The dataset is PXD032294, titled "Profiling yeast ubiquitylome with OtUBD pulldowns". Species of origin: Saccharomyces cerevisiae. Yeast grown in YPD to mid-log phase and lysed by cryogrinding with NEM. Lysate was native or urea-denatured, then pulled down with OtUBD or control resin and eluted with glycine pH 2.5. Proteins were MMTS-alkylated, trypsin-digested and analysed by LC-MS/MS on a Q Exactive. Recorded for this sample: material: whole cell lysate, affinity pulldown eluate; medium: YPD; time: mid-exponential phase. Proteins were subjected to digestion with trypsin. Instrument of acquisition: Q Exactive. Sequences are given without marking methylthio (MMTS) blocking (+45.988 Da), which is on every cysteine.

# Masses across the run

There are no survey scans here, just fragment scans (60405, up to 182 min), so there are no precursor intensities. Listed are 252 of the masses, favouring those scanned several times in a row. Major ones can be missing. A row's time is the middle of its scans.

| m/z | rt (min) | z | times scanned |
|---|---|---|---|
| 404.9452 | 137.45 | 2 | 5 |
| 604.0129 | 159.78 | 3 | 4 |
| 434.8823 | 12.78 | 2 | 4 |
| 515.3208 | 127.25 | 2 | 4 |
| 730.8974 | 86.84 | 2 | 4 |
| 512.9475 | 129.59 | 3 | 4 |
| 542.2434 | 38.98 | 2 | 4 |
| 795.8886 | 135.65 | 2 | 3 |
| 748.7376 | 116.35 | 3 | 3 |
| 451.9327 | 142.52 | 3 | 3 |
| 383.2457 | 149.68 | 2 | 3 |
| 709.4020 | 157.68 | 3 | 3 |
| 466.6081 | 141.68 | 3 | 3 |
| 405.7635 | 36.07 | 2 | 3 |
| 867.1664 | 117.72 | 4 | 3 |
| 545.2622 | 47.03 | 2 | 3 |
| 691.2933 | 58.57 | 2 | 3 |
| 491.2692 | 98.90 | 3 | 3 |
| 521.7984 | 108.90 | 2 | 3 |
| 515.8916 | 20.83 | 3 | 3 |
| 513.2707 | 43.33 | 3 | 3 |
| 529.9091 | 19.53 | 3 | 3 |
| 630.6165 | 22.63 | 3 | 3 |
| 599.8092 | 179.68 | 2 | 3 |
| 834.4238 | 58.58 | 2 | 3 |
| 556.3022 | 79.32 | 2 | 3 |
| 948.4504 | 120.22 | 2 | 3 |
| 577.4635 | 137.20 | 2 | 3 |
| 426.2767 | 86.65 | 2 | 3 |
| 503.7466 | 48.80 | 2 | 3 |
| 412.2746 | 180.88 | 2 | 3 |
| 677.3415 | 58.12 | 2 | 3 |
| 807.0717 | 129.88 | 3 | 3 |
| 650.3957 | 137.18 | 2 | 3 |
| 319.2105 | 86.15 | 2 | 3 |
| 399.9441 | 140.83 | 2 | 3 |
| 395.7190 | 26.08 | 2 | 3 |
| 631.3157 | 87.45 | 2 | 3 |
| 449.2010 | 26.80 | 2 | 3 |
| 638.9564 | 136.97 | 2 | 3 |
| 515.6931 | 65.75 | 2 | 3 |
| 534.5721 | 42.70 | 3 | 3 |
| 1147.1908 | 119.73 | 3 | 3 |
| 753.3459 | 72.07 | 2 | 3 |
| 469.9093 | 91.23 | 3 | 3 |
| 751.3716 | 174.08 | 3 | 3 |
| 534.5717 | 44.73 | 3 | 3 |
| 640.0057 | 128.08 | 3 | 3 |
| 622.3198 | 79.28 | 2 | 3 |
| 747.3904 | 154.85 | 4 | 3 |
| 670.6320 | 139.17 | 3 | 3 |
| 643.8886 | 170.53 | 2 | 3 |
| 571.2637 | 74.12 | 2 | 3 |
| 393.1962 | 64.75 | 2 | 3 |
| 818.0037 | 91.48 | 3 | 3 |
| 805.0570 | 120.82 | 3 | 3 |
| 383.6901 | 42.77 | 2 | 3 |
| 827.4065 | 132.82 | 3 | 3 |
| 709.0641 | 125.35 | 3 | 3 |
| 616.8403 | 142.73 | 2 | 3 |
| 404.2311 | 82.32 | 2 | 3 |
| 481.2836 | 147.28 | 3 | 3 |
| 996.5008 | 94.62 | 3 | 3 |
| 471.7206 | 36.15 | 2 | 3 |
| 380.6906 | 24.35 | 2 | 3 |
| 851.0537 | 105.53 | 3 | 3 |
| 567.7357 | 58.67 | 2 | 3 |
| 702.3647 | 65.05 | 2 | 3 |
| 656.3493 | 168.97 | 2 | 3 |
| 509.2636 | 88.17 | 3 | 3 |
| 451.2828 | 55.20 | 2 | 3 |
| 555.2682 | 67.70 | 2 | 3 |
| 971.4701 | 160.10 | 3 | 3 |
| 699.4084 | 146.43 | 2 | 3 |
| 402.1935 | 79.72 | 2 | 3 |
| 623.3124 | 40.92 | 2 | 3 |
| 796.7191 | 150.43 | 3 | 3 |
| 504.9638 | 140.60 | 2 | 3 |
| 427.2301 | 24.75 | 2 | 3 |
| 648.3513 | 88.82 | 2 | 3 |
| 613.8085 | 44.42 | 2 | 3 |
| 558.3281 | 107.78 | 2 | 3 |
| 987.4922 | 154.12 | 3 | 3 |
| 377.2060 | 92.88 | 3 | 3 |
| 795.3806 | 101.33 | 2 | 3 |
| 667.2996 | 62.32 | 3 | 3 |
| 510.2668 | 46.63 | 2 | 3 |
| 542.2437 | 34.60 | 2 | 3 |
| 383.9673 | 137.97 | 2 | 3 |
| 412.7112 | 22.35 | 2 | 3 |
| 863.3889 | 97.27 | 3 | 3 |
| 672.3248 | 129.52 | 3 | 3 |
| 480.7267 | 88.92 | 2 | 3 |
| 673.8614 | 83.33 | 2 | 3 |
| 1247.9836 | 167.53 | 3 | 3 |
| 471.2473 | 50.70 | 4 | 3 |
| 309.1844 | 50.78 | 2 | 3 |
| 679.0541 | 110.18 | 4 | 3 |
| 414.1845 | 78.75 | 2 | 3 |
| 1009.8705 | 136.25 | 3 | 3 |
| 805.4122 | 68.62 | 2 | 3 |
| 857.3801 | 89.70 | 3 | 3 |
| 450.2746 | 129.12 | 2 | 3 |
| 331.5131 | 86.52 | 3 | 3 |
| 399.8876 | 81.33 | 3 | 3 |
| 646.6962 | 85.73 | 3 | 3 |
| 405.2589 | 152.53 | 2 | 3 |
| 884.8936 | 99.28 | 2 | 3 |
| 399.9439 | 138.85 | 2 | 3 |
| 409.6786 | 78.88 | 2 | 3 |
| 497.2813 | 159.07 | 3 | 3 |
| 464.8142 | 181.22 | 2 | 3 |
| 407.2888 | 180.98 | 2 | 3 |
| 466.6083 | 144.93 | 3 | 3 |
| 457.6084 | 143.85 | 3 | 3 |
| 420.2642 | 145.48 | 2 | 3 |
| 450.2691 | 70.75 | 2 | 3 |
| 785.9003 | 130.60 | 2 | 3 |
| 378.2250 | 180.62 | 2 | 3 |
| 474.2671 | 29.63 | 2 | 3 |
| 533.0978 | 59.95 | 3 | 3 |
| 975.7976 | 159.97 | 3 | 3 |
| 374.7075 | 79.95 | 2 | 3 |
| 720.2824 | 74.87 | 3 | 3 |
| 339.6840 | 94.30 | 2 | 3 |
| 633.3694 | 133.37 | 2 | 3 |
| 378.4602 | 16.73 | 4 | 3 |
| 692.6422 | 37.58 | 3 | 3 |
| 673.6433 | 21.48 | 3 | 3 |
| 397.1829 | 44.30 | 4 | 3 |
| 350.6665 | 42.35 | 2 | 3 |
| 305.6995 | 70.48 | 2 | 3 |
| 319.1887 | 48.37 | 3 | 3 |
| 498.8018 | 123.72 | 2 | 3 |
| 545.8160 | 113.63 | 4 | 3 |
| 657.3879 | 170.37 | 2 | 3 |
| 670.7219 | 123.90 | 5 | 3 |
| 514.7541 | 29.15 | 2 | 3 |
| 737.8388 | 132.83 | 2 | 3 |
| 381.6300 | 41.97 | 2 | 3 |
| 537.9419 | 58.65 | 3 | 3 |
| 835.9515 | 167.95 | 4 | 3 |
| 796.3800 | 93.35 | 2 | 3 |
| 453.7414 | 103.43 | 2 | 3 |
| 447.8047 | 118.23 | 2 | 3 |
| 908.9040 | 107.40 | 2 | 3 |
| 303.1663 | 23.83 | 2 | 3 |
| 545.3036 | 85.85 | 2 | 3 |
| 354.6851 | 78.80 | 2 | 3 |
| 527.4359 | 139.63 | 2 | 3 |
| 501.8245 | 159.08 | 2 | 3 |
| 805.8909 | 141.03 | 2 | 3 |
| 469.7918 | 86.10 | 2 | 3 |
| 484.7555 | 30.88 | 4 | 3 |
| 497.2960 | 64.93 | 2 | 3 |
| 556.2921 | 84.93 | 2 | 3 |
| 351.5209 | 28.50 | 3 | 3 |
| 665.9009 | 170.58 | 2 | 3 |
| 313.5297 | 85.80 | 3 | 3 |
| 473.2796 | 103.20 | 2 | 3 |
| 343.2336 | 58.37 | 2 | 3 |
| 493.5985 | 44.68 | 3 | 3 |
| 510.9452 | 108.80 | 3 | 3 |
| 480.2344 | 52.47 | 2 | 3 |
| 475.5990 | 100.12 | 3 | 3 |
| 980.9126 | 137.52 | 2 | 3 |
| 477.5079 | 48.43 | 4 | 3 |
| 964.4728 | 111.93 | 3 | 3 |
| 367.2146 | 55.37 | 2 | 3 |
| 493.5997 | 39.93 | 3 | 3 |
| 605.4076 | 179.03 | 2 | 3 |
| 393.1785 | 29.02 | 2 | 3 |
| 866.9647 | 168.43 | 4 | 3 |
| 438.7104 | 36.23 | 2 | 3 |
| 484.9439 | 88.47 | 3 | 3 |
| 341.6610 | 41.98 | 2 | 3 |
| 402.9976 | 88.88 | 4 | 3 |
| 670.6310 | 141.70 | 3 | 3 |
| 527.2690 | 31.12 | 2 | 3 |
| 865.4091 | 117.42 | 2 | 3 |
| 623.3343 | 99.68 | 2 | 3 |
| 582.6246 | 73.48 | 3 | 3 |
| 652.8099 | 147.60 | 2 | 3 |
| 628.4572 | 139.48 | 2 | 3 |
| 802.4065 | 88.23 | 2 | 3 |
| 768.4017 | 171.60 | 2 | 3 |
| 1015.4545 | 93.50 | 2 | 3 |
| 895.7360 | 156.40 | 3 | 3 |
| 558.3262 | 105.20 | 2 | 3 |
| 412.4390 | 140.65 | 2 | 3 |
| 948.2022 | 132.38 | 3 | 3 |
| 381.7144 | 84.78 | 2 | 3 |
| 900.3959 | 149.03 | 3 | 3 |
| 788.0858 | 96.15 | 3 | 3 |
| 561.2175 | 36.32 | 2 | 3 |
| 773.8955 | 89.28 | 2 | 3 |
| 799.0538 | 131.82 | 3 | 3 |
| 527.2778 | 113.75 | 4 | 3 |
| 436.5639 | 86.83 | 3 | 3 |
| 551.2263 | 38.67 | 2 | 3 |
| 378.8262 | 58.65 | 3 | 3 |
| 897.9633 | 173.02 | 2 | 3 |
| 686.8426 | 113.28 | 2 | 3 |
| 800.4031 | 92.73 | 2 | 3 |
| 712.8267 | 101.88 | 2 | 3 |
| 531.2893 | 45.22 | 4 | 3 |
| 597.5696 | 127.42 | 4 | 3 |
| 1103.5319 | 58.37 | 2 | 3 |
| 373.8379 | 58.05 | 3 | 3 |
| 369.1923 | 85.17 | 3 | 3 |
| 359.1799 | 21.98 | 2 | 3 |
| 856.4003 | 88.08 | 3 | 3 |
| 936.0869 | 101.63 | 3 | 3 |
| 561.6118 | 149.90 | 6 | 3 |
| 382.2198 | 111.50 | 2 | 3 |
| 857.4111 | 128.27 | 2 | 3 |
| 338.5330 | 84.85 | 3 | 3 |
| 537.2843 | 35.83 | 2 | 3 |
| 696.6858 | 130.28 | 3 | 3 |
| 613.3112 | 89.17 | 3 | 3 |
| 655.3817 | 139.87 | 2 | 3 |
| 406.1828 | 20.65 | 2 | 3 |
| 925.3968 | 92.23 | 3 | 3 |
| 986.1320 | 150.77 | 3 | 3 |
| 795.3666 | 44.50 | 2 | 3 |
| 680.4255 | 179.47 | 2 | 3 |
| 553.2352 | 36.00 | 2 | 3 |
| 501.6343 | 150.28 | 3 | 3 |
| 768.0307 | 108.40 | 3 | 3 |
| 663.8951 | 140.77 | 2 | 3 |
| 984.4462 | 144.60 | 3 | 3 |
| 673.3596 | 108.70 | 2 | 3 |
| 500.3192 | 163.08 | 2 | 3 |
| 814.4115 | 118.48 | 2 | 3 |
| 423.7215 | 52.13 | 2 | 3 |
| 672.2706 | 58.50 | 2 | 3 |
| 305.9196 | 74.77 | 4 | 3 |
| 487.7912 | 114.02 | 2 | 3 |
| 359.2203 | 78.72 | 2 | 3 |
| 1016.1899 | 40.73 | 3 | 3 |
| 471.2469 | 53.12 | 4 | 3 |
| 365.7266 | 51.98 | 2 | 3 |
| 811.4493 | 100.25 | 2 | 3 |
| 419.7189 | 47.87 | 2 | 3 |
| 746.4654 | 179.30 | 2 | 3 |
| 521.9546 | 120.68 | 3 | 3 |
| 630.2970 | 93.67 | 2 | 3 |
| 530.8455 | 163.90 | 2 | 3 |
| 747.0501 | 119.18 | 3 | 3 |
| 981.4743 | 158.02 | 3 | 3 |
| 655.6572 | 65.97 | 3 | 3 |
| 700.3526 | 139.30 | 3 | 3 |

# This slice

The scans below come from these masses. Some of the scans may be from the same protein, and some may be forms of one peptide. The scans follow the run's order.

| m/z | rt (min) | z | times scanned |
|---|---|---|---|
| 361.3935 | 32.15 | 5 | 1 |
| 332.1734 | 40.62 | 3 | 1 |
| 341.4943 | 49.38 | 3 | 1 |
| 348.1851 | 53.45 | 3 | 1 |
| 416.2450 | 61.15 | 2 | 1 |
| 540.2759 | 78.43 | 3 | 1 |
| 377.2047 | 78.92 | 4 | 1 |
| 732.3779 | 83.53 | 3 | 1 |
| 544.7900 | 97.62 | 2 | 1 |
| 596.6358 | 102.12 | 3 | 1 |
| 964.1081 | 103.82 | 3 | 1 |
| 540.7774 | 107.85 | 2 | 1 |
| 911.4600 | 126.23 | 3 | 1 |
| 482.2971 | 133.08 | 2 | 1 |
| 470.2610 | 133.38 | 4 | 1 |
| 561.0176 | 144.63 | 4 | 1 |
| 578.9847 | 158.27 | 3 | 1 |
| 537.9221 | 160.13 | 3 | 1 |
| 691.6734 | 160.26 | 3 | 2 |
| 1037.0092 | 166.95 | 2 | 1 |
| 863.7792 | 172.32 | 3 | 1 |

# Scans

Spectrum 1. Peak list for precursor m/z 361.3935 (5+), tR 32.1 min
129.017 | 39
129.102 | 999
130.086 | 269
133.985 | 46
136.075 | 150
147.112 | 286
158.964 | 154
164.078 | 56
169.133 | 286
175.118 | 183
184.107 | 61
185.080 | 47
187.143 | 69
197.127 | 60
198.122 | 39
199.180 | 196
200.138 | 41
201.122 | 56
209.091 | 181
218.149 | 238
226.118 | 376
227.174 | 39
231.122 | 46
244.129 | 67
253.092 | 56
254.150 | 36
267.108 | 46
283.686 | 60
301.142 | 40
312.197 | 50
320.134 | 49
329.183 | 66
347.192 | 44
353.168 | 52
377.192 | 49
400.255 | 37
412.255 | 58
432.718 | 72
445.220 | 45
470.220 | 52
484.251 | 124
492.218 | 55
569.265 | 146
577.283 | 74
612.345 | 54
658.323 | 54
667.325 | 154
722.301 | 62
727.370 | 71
Best candidate: LLDKPVGTDHDKHEAK (0.99)
Annotated peaks: {"y1": 147.11, "y2": 218.15, "y3": 347.19, "y4": 484.25, "y5": 612.35, "y6": 727.37, "y7^2": 432.72, "y10^2": 569.27, "y12^2": 667.33, "y12^3": 445.22, "b2": 227.17, "y1-H2O": 129.10, "y1-NH3": 130.09, "y2-H2O": 200.14, "y2-NH3": 201.12, "y3-H2O": 329.18, "y12-H2O^2": 658.32, "a2": 199.18, "int PVG": 254.15, "int PVGTD": 470.22}

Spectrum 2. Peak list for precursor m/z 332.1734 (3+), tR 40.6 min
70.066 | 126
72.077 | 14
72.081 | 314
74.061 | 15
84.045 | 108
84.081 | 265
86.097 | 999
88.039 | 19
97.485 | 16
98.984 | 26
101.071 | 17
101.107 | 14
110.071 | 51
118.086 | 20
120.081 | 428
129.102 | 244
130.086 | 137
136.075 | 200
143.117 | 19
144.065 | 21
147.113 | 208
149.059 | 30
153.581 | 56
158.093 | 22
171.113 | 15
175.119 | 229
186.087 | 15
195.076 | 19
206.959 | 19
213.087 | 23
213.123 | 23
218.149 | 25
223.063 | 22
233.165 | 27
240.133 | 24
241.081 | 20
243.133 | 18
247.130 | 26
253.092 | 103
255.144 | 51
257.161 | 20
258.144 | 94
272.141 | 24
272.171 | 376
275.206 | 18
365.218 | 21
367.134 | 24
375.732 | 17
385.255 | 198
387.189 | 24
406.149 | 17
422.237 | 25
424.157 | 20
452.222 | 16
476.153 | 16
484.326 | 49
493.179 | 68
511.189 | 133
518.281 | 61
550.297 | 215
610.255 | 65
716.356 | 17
Best candidate: DHNSGVLPR (0.98)
Annotated peaks: {"y1": 175.12, "y2": 272.17, "y3": 385.26, "y4": 484.33, "b2": 253.09, "b3": 367.13, "b5": 511.19, "b6": 610.26, "y1-NH3": 158.09, "y2-NH3": 255.14, "b5-H2O": 493.18, "a1": 88.04, "immonium P": 70.07, "immonium V": 72.08, "immonium L/I": 86.10, "immonium H": 110.07}

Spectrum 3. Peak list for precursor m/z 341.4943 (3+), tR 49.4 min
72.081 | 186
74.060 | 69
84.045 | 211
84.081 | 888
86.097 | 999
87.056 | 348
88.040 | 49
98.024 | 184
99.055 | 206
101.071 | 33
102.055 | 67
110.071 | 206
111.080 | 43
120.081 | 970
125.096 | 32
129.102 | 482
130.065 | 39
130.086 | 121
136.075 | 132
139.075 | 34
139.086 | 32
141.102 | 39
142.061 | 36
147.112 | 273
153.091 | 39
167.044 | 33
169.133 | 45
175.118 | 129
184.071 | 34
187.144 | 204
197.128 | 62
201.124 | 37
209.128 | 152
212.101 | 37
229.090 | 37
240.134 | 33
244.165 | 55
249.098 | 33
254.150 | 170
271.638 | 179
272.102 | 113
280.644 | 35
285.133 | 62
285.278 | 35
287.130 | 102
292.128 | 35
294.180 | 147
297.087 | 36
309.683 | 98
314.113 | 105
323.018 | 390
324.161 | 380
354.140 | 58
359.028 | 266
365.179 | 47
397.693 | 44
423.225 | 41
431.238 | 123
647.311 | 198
Best candidate: NNFSEHFK (0.99)
Annotated peaks: {"y1": 147.11, "y1^2": 74.06, "y2": 294.18, "y3": 431.24, "y4^2": 280.64, "y5": 647.31, "y5^2": 324.16, "y6^2": 397.69, "b2": 229.09, "y1-H2O": 129.10, "y1-NH3": 130.09, "y4-H2O^2": 271.64, "a1": 87.06, "int SEH": 354.14, "immonium E-H2O": 84.05, "immonium K-NH3": 84.08, "immonium E": 102.06, "immonium H": 110.07, "immonium F": 120.08}

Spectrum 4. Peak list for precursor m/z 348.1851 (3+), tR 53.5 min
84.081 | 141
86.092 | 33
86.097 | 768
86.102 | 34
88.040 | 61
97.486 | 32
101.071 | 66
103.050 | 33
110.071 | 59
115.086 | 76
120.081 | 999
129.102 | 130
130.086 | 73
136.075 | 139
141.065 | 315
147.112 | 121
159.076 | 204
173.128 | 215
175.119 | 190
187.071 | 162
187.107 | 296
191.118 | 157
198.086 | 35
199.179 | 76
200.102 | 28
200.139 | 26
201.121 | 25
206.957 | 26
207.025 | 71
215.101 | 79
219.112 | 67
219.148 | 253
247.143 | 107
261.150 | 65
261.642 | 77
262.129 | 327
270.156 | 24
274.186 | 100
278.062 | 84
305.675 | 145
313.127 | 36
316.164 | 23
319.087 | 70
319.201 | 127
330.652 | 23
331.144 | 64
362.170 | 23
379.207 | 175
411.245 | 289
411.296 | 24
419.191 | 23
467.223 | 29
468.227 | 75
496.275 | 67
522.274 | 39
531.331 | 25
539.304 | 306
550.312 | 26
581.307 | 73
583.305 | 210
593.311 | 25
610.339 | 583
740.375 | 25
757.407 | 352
Best candidate: ADVFAQHVR (0.99)
Annotated peaks: {"y1": 175.12, "y2": 274.19, "y3": 411.25, "y4": 539.30, "y4^2": 270.16, "y5": 610.34, "y5^2": 305.68, "y6": 757.41, "y6^2": 379.21, "b2": 187.07, "y4-NH3": 522.27, "y4-NH3^2": 261.64, "y5-NH3": 593.31, "y6-NH3": 740.38, "a2": 159.08, "int DV-CO": 187.11, "int FA-CO": 191.12, "int AQ": 200.10, "int DV": 215.10, "int FA": 219.11, "int VF-CO": 219.15, "int VF": 247.14, "int DVF": 362.17, "immonium D": 88.04, "immonium Q": 101.07, "immonium H": 110.07, "immonium F": 120.08}

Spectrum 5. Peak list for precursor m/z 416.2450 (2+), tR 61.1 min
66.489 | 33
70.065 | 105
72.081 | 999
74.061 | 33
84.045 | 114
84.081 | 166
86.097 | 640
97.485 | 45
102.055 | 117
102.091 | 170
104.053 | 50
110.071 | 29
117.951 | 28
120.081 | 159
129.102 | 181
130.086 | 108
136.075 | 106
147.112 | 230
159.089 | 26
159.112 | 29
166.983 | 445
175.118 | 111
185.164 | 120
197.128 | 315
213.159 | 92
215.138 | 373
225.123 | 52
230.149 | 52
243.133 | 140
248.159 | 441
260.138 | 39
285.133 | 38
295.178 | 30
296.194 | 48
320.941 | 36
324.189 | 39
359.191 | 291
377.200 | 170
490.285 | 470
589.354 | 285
Best candidate: ELVLETK (0.99)
Annotated peaks: {"y1": 147.11, "y2": 248.16, "y3": 377.20, "y4": 490.29, "y5": 589.35, "y5^2": 295.18, "b2": 243.13, "y1-H2O": 129.10, "y1-NH3": 130.09, "y2-H2O": 230.15, "y3-H2O": 359.19, "b2-H2O": 225.12, "b3-H2O": 324.19, "a1": 102.06, "a2": 215.14, "int LV-CO": 185.16, "int LV": 213.16, "immonium V": 72.08, "immonium T": 74.06, "immonium E-H2O": 84.05, "immonium K-NH3": 84.08, "immonium L/I": 86.10}

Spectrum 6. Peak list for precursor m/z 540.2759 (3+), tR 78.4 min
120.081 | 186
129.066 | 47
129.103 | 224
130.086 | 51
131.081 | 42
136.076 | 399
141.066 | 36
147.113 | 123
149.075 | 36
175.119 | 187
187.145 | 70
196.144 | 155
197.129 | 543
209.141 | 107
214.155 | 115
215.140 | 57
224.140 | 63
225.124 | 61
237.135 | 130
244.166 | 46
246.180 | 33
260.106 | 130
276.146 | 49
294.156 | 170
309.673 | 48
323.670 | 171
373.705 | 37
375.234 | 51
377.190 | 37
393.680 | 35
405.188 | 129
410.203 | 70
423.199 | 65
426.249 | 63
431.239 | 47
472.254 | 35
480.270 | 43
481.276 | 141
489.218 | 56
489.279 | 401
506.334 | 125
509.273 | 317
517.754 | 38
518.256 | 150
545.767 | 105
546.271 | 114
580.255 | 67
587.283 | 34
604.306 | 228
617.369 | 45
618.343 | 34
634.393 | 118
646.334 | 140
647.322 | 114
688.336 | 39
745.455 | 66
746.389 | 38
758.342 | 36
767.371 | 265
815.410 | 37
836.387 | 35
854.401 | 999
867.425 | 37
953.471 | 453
Best candidate: none found

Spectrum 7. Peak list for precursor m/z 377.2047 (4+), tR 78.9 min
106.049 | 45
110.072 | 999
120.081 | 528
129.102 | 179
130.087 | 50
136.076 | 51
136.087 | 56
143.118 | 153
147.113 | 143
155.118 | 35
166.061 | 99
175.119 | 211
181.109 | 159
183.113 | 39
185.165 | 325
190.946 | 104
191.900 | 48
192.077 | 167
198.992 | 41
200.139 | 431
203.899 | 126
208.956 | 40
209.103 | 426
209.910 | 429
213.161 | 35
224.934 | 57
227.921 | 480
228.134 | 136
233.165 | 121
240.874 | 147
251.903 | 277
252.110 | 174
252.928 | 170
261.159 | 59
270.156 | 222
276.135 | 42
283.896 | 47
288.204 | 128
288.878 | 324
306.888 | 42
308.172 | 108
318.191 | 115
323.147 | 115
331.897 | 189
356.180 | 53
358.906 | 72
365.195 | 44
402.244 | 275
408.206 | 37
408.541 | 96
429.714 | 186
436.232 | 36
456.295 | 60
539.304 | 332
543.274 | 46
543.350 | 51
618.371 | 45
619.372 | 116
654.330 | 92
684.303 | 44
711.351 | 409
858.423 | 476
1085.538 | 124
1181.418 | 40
Best candidate: IVAHNIFGDHNLR (0.99)
Annotated peaks: {"y1": 175.12, "y2": 288.20, "y3": 402.24, "y4": 539.30, "y4^2": 270.16, "y5": 654.33, "y6": 711.35, "y6^2": 356.18, "y7": 858.42, "y7^2": 429.71, "y9": 1085.54, "y9^2": 543.27, "y10^3": 408.21, "b2": 213.16, "a2": 185.17, "int AH-CO": 181.11, "int NI-CO": 200.14, "int AH": 209.10, "int NI": 228.13, "int IF-CO": 233.17, "int HN": 252.11, "int IF": 261.16, "int VAH": 308.17, "int AHN": 323.15, "int HNI": 365.20, "int AHNI": 436.23, "immonium H": 110.07, "immonium F": 120.08}

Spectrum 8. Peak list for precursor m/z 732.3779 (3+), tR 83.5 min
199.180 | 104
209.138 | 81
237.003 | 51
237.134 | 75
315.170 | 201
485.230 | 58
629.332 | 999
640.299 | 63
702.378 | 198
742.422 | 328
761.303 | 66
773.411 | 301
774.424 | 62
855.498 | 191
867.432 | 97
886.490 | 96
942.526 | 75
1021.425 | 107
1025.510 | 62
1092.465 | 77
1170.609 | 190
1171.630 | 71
Best candidate: HVTSNTLNSAGGNSLLPQATGR (0.90)
Annotated peaks: {"y6": 629.33, "y6^2": 315.17, "y7": 742.42, "y8": 855.50, "y9": 942.53, "y12": 1170.61, "b2": 237.13, "b6": 640.30, "b8": 867.43, "b10": 1025.51, "a2": 209.14}

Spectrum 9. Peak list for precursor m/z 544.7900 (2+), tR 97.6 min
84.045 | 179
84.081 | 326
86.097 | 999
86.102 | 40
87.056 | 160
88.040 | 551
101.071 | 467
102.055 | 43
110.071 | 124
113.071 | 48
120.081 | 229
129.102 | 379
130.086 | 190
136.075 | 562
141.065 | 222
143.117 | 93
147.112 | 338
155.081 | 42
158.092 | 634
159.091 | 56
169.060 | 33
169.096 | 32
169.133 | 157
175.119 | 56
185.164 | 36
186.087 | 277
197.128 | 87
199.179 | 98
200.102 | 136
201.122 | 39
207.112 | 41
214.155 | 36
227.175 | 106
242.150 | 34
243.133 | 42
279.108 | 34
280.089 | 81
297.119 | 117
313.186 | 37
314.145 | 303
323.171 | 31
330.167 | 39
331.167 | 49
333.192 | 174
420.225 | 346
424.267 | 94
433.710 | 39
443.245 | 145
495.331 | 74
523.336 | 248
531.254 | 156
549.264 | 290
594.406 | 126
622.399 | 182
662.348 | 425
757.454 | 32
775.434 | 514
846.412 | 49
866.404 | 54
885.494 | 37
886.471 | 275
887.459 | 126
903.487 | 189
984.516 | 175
Best candidate: NAQLLESWK (0.99)
Annotated peaks: {"y1": 147.11, "y2": 333.19, "y3": 420.23, "y4": 549.26, "y5": 662.35, "y6": 775.43, "y7": 903.49, "b2": 186.09, "b3": 314.15, "y1-H2O": 129.10, "y1-NH3": 130.09, "y4-H2O": 531.25, "y7-NH3": 886.47, "y7-H2O^2": 443.25, "b2-NH3": 169.06, "b3-NH3": 297.12, "a1": 87.06, "a2": 158.09, "int LL-CO": 199.18, "int AQ": 200.10, "int QL-CO": 214.16, "int LL": 227.18, "int QL": 242.15, "int LE": 243.13, "int AQL": 313.19, "int LES": 330.17, "immonium E-H2O": 84.05, "immonium K-NH3": 84.08, "immonium L/I": 86.10, "immonium Q": 101.07, "immonium E": 102.06, "immonium W": 159.09}

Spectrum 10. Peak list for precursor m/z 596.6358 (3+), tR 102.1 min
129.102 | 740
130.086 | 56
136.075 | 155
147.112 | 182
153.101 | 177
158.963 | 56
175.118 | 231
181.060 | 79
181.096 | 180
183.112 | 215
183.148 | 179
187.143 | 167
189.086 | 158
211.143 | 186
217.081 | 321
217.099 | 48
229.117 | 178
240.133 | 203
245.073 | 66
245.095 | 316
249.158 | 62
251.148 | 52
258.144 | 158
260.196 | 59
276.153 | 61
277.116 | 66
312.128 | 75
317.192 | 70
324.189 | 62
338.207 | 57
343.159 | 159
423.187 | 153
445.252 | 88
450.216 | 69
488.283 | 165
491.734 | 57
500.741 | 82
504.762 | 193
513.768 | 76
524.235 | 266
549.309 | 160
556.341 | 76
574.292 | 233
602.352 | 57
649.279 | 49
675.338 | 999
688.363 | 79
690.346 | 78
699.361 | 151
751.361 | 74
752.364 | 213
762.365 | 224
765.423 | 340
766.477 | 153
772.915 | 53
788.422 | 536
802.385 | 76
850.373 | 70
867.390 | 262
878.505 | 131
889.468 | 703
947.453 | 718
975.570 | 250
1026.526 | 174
Best candidate: DEKEFLHTITEQAAR (0.99)
Annotated peaks: {"y1": 175.12, "y3": 317.19, "y4": 445.25, "y5": 574.29, "y6": 675.34, "y7": 788.42, "y8": 889.47, "y9": 1026.53, "y9^2": 513.77, "b2": 245.07, "b5": 649.28, "b6": 762.37, "b7^2": 450.22, "b8^2": 500.74, "y9-H2O^2": 504.76, "y12-H2O^2": 699.36, "b8-H2O^2": 491.73, "a2": 217.08}

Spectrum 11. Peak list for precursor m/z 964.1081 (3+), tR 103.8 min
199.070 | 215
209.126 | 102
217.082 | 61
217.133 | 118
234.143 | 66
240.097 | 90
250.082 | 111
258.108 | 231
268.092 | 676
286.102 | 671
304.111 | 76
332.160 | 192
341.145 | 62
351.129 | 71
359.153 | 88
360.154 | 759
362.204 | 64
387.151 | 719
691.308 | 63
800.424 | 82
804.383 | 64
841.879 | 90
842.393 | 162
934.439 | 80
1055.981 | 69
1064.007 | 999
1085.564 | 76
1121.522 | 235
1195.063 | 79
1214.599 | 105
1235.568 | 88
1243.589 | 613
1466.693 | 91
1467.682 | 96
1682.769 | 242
Best candidate: [Acetyl]-SSSTPFDPYALSEHDEERPQNVQSK (0.99)
Annotated peaks: {"y2": 234.14, "y3": 362.20, "y7": 800.42, "y9": 1085.56, "y10": 1214.60, "y12": 1466.69, "y14": 1682.77, "y14^2": 841.88, "y18^2": 1064.01, "y19^2": 1121.52, "y20^2": 1195.06, "y21^2": 1243.59, "b2": 217.08, "b3": 304.11, "b2-H2O": 199.07, "b3-H2O": 286.10, "b4-H2O": 387.15, "int PYA": 332.16, "int PFD": 360.15, "int PFDPYA": 691.31}

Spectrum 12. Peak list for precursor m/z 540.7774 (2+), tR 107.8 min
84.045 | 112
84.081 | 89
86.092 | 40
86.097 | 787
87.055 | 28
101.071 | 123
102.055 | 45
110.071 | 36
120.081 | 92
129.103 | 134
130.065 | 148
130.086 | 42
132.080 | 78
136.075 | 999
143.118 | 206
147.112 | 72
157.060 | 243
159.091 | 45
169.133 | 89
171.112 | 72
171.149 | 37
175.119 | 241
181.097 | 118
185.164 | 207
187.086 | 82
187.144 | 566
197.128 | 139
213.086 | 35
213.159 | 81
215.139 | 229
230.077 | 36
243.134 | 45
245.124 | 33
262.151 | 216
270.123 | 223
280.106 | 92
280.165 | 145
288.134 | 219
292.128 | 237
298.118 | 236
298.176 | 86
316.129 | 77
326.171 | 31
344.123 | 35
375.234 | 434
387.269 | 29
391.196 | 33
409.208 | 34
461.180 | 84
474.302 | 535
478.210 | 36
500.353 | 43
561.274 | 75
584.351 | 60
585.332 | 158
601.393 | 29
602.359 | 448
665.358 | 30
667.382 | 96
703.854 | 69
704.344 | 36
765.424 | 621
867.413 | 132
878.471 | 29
Best candidate: EWYQVLSR (0.99)
Annotated peaks: {"y1": 175.12, "y2": 262.15, "y3": 375.23, "y4": 474.30, "y5": 602.36, "y6": 765.42, "b2": 316.13, "y2-NH3": 245.12, "y5-H2O": 584.35, "y5-NH3": 585.33, "b2-H2O": 298.12, "b3-H2O": 461.18, "a1": 102.06, "a2": 288.13, "int VL-CO": 185.16, "int VL": 213.16, "int YQ": 292.13, "int YQV": 391.20, "int WYQ": 478.21, "immonium E-H2O": 84.05, "immonium L/I": 86.10, "immonium Q": 101.07, "immonium Y": 136.08, "immonium W": 159.09}

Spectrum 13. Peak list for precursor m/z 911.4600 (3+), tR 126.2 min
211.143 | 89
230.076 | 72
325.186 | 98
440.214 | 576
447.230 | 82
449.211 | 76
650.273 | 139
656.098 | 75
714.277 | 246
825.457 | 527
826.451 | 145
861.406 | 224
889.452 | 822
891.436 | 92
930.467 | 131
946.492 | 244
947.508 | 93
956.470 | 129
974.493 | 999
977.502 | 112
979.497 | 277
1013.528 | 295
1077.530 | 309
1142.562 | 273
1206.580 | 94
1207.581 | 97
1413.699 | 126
Best candidate: EYRPVDTIPLNDLESTPVM[Oxidation]VNSAR (0.90)
Annotated peaks: {"y4": 447.23, "y8": 889.45, "y10": 1077.53, "y11": 1206.58, "y21^2": 1142.56, "b3": 449.21, "b7": 861.41, "b8": 974.49, "b12": 1413.70, "y8-CH4SO": 825.46, "y10-CH4SO": 1013.53, "b8-H2O": 956.47, "a8": 946.49, "int IP": 211.14, "int ND": 230.08, "int PLN": 325.19, "int PLND": 440.21, "y11 13C": 1207.58}

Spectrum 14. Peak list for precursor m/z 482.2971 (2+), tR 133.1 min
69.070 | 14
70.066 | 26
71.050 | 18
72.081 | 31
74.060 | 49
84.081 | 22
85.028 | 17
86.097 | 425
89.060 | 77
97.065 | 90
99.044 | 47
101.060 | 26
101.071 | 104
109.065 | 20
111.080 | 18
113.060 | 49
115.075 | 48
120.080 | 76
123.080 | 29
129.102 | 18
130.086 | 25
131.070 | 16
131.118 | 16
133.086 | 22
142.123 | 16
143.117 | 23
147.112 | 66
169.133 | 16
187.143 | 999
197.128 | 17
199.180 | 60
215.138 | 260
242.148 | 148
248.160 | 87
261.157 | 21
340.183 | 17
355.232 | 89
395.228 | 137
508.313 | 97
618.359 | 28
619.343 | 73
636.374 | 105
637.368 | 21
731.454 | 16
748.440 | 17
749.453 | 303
Best candidate: TLLQIFTK (0.99)
Annotated peaks: {"y1": 147.11, "y2": 248.16, "y3": 395.23, "y4": 508.31, "y5": 636.37, "y6": 749.45, "b2": 215.14, "y1-H2O": 129.10, "y1-NH3": 130.09, "y5-H2O": 618.36, "y5-NH3": 619.34, "y6-H2O": 731.45, "b2-H2O": 197.13, "a1": 74.06, "a2": 187.14, "int LQ": 242.15, "int IF": 261.16, "int LLQ": 355.23, "immonium K-NH3": 84.08, "immonium L/I": 86.10, "immonium Q": 101.07, "immonium F": 120.08}

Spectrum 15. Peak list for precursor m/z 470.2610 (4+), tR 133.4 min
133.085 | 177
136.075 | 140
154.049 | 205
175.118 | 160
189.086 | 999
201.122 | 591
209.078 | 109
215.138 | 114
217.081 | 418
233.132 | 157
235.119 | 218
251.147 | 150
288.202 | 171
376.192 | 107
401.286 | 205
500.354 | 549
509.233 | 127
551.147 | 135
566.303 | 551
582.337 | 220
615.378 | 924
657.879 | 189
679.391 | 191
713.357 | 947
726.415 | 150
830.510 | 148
Best candidate: SELPHLEELSKDVLLR (0.90)
Annotated peaks: {"y1": 175.12, "y2": 288.20, "y3": 401.29, "y4": 500.35, "y5": 615.38, "y7": 830.51, "y11^2": 657.88, "y12^2": 726.42, "b2": 217.08, "a2": 189.09, "int LS": 201.12, "int PH": 235.12, "int HL": 251.15, "int HLEE": 509.23}

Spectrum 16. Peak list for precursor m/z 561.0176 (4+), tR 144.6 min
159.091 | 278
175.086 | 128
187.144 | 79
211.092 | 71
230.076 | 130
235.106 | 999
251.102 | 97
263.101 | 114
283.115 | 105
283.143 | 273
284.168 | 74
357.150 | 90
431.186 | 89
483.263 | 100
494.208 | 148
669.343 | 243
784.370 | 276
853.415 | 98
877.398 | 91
Best candidate: DFDNFINHNLNLDWAQHK (0.90)
Annotated peaks: {"y2": 284.17, "y4": 483.26, "y5": 669.34, "y6": 784.37, "b2": 263.10, "a2": 235.11, "int DN": 230.08, "immonium W": 159.09}

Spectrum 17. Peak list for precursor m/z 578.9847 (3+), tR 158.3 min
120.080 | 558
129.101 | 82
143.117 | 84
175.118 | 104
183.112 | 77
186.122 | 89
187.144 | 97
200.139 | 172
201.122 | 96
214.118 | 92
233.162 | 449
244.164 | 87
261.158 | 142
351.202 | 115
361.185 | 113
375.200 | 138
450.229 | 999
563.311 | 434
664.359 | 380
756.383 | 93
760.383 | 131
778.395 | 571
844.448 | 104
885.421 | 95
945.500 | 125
Best candidate: IFNVAVEALNTISSTR (0.99)
Annotated peaks: {"y1": 175.12, "y4": 450.23, "y5": 563.31, "y6": 664.36, "y7": 778.40, "b2": 261.16, "b3": 375.20, "b8": 844.45, "y9-NH3": 945.50, "b7-NH3": 756.38, "a2": 233.16, "int IS-H2O": 183.11, "int NV-CO": 186.12, "int IS": 201.12, "int NV": 214.12, "int FNV": 361.19, "immonium F": 120.08}

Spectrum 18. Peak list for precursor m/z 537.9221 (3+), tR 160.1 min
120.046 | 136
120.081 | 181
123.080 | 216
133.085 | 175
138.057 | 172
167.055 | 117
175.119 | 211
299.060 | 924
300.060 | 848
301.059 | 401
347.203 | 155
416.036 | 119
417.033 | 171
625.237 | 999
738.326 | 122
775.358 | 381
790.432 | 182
Best candidate: SPSQFIDVLCETAR (0.90)
Annotated peaks: {"y1": 175.12, "y3": 347.20, "y5": 625.24, "y6": 738.33, "b7": 775.36, "immonium F": 120.08}

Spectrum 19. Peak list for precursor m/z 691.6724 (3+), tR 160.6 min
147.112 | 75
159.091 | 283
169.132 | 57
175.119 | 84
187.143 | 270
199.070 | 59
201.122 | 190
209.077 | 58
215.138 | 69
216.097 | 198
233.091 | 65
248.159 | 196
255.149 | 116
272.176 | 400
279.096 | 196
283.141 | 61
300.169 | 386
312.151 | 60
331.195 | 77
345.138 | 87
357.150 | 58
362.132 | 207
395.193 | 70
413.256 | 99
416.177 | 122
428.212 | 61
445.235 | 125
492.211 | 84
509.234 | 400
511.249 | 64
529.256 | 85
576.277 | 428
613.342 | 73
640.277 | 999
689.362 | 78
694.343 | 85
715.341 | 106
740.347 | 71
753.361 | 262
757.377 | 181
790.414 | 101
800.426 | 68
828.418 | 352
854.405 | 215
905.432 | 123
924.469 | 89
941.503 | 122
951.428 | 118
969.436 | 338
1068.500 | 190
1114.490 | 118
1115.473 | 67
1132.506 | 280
Best candidate: WLISQEAIYDTIMNM[Oxidation]TK (0.99)
Annotated peaks: {"y1": 147.11, "y2": 248.16, "y3": 395.19, "y4": 509.23, "y5": 640.28, "y6": 753.36, "y7": 854.41, "y8": 969.44, "y9": 1132.51, "b2": 300.17, "b3": 413.26, "b6": 757.38, "b7": 828.42, "b8": 941.50, "y3-CH4SO": 331.20, "y4-CH4SO": 445.24, "y4-NH3": 492.21, "y5-CH4SO": 576.28, "y6-CH4SO": 689.36, "y7-CH4SO": 790.41, "y8-CH4SO": 905.43, "y8-H2O": 951.43, "y9-CH4SO": 1068.50, "y9-H2O": 1114.49, "y9-NH3": 1115.47, "b6-NH3": 740.35, "b8-NH3": 924.47, "a2": 272.18, "a7": 800.43, "int TI-CO": 187.14, "int IS": 201.12, "int TI": 215.14, "int SQ": 216.10, "int YD": 279.10, "int SQE": 345.14, "int SQEA": 416.18, "immonium W": 159.09}

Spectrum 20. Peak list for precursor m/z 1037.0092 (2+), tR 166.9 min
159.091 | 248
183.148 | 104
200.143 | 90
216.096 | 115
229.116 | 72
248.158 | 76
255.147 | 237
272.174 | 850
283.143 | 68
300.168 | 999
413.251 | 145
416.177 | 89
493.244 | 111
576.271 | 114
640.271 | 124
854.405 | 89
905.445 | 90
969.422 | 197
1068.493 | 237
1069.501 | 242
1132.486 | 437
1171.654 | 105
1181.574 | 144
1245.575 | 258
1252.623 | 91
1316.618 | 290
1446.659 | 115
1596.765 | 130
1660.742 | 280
Same neutral mass as scan 19, at another charge, but 6 min later. A modification may sit on another residue here, which would move the fragments between the two sites. Shared peaks include scan 19's b2, b3, y2, y5, y7, y8 and y9.
Best candidate: WLISQEAIYDTIM[Oxidation]NMTK (0.85) / WLISQEAIYDTIMNM[Oxidation]TK (0.10)
Positional isomers that this scan does not fully resolve.
Annotated peaks for the leading candidate: {"y2": 248.16, "y4": 493.24, "y5": 640.27, "y7": 854.41, "y8": 969.42, "y9": 1132.49, "y10": 1245.58, "y11": 1316.62, "y14": 1660.74, "b2": 300.17, "b3": 413.25, "y9-CH4SO": 1068.49, "y10-CH4SO": 1181.57, "a2": 272.17, "int SQ": 216.10, "int SQEA": 416.18, "immonium W": 159.09, "y9-CH4SO 13C": 1069.50}

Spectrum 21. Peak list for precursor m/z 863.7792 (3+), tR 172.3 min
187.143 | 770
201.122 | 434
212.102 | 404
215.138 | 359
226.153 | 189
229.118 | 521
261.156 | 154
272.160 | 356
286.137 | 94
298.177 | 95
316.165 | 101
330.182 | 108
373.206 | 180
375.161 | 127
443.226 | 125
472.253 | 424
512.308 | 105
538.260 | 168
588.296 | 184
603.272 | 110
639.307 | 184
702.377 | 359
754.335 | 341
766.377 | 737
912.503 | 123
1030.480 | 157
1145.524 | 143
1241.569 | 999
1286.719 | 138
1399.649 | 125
Best candidate: TLGFPSLLTLFSAPNYLDTYNNK (0.90)
Annotated peaks: {"y2": 261.16, "y4": 538.26, "y5": 639.31, "y6": 754.34, "y8": 1030.48, "y10": 1241.57, "y12": 1399.65, "b2": 215.14, "b3": 272.16, "a2": 187.14, "int SL": 201.12, "int PN": 212.10, "int LD": 229.12, "int PSL": 298.18, "int PSLLT": 512.31, "int PNYLD": 603.27}

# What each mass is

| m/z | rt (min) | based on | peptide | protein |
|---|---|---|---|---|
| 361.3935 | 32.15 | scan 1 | LLDKPVGTDHDKHEAK | TOM1 |
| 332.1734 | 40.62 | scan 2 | DHNSGVLPR | CMP2 |
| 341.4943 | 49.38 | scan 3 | NNFSEHFK | TOM1 |
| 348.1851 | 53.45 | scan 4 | ADVFAQHVR | TOM1 |
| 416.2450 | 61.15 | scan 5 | ELVLETK | NIC96 |
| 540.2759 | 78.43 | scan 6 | unlabelled | - |
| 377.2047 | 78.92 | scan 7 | IVAHNIFGDHNLR | TOM1 |
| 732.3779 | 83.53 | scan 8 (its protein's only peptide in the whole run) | HVTSNTLNSAGGNSLLPQATGR | LAS17 (rests on one peptide) |
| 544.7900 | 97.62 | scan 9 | NAQLLESWK | NIC96 |
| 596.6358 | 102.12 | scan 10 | DEKEFLHTITEQAAR | NIC96 |
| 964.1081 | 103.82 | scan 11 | [Acetyl]-SSSTPFDPYALSEHDEERPQNVQSK | SNC1 |
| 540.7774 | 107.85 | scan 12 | EWYQVLSR | TOM1 |
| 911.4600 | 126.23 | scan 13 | EYRPVDTIPLNDLESTPVM[Oxidation]VNSAR | YCR061W |
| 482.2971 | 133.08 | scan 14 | TLLQIFTK | TOM1 |
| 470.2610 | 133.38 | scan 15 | SELPHLEELSKDVLLR | TOM1 |
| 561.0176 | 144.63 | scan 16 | DFDNFINHNLNLDWAQHK | NIC96 |
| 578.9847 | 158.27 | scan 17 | IFNVAVEALNTISSTR | TOM1 |
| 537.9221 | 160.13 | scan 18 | SPSQFIDVLCETAR | TOM1 |
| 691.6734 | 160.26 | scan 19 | WLISQEAIYDTIMNM[Oxidation]TK | ATP6 |
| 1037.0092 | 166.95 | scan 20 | WLISQEAIYDTIM[Oxidation]NMTK (site uncertain) | ATP6 |
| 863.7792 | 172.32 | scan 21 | TLGFPSLLTLFSAPNYLDTYNNK | CMP2 |

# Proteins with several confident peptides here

- Scans 1, 3, 4, 7, 12, 14, 15, 17 and 18: 9 peptides of E3 ubiquitin-protein ligase TOM1 (TOM1, Q03280). These scans cover residues 156-168, 1309-1316, 1402-1417, 1557-1570, 1705-1720, 1853-1876, 2347-2355 and 2959-2966 of its 3268 residues.
- Scans 2 and 21: 2 peptides of Serine/threonine-protein phosphatase 2B catalytic subunit A2 (CMP2, P14747). These scans cover residues 374-396 and 534-542 of its 604 residues.
- Scans 5, 9, 10 and 16: 4 peptides of Nucleoporin NIC96 (NIC96, P34077). These scans cover residues 135-152, 250-258, 578-584 and 615-629 of its 839 residues.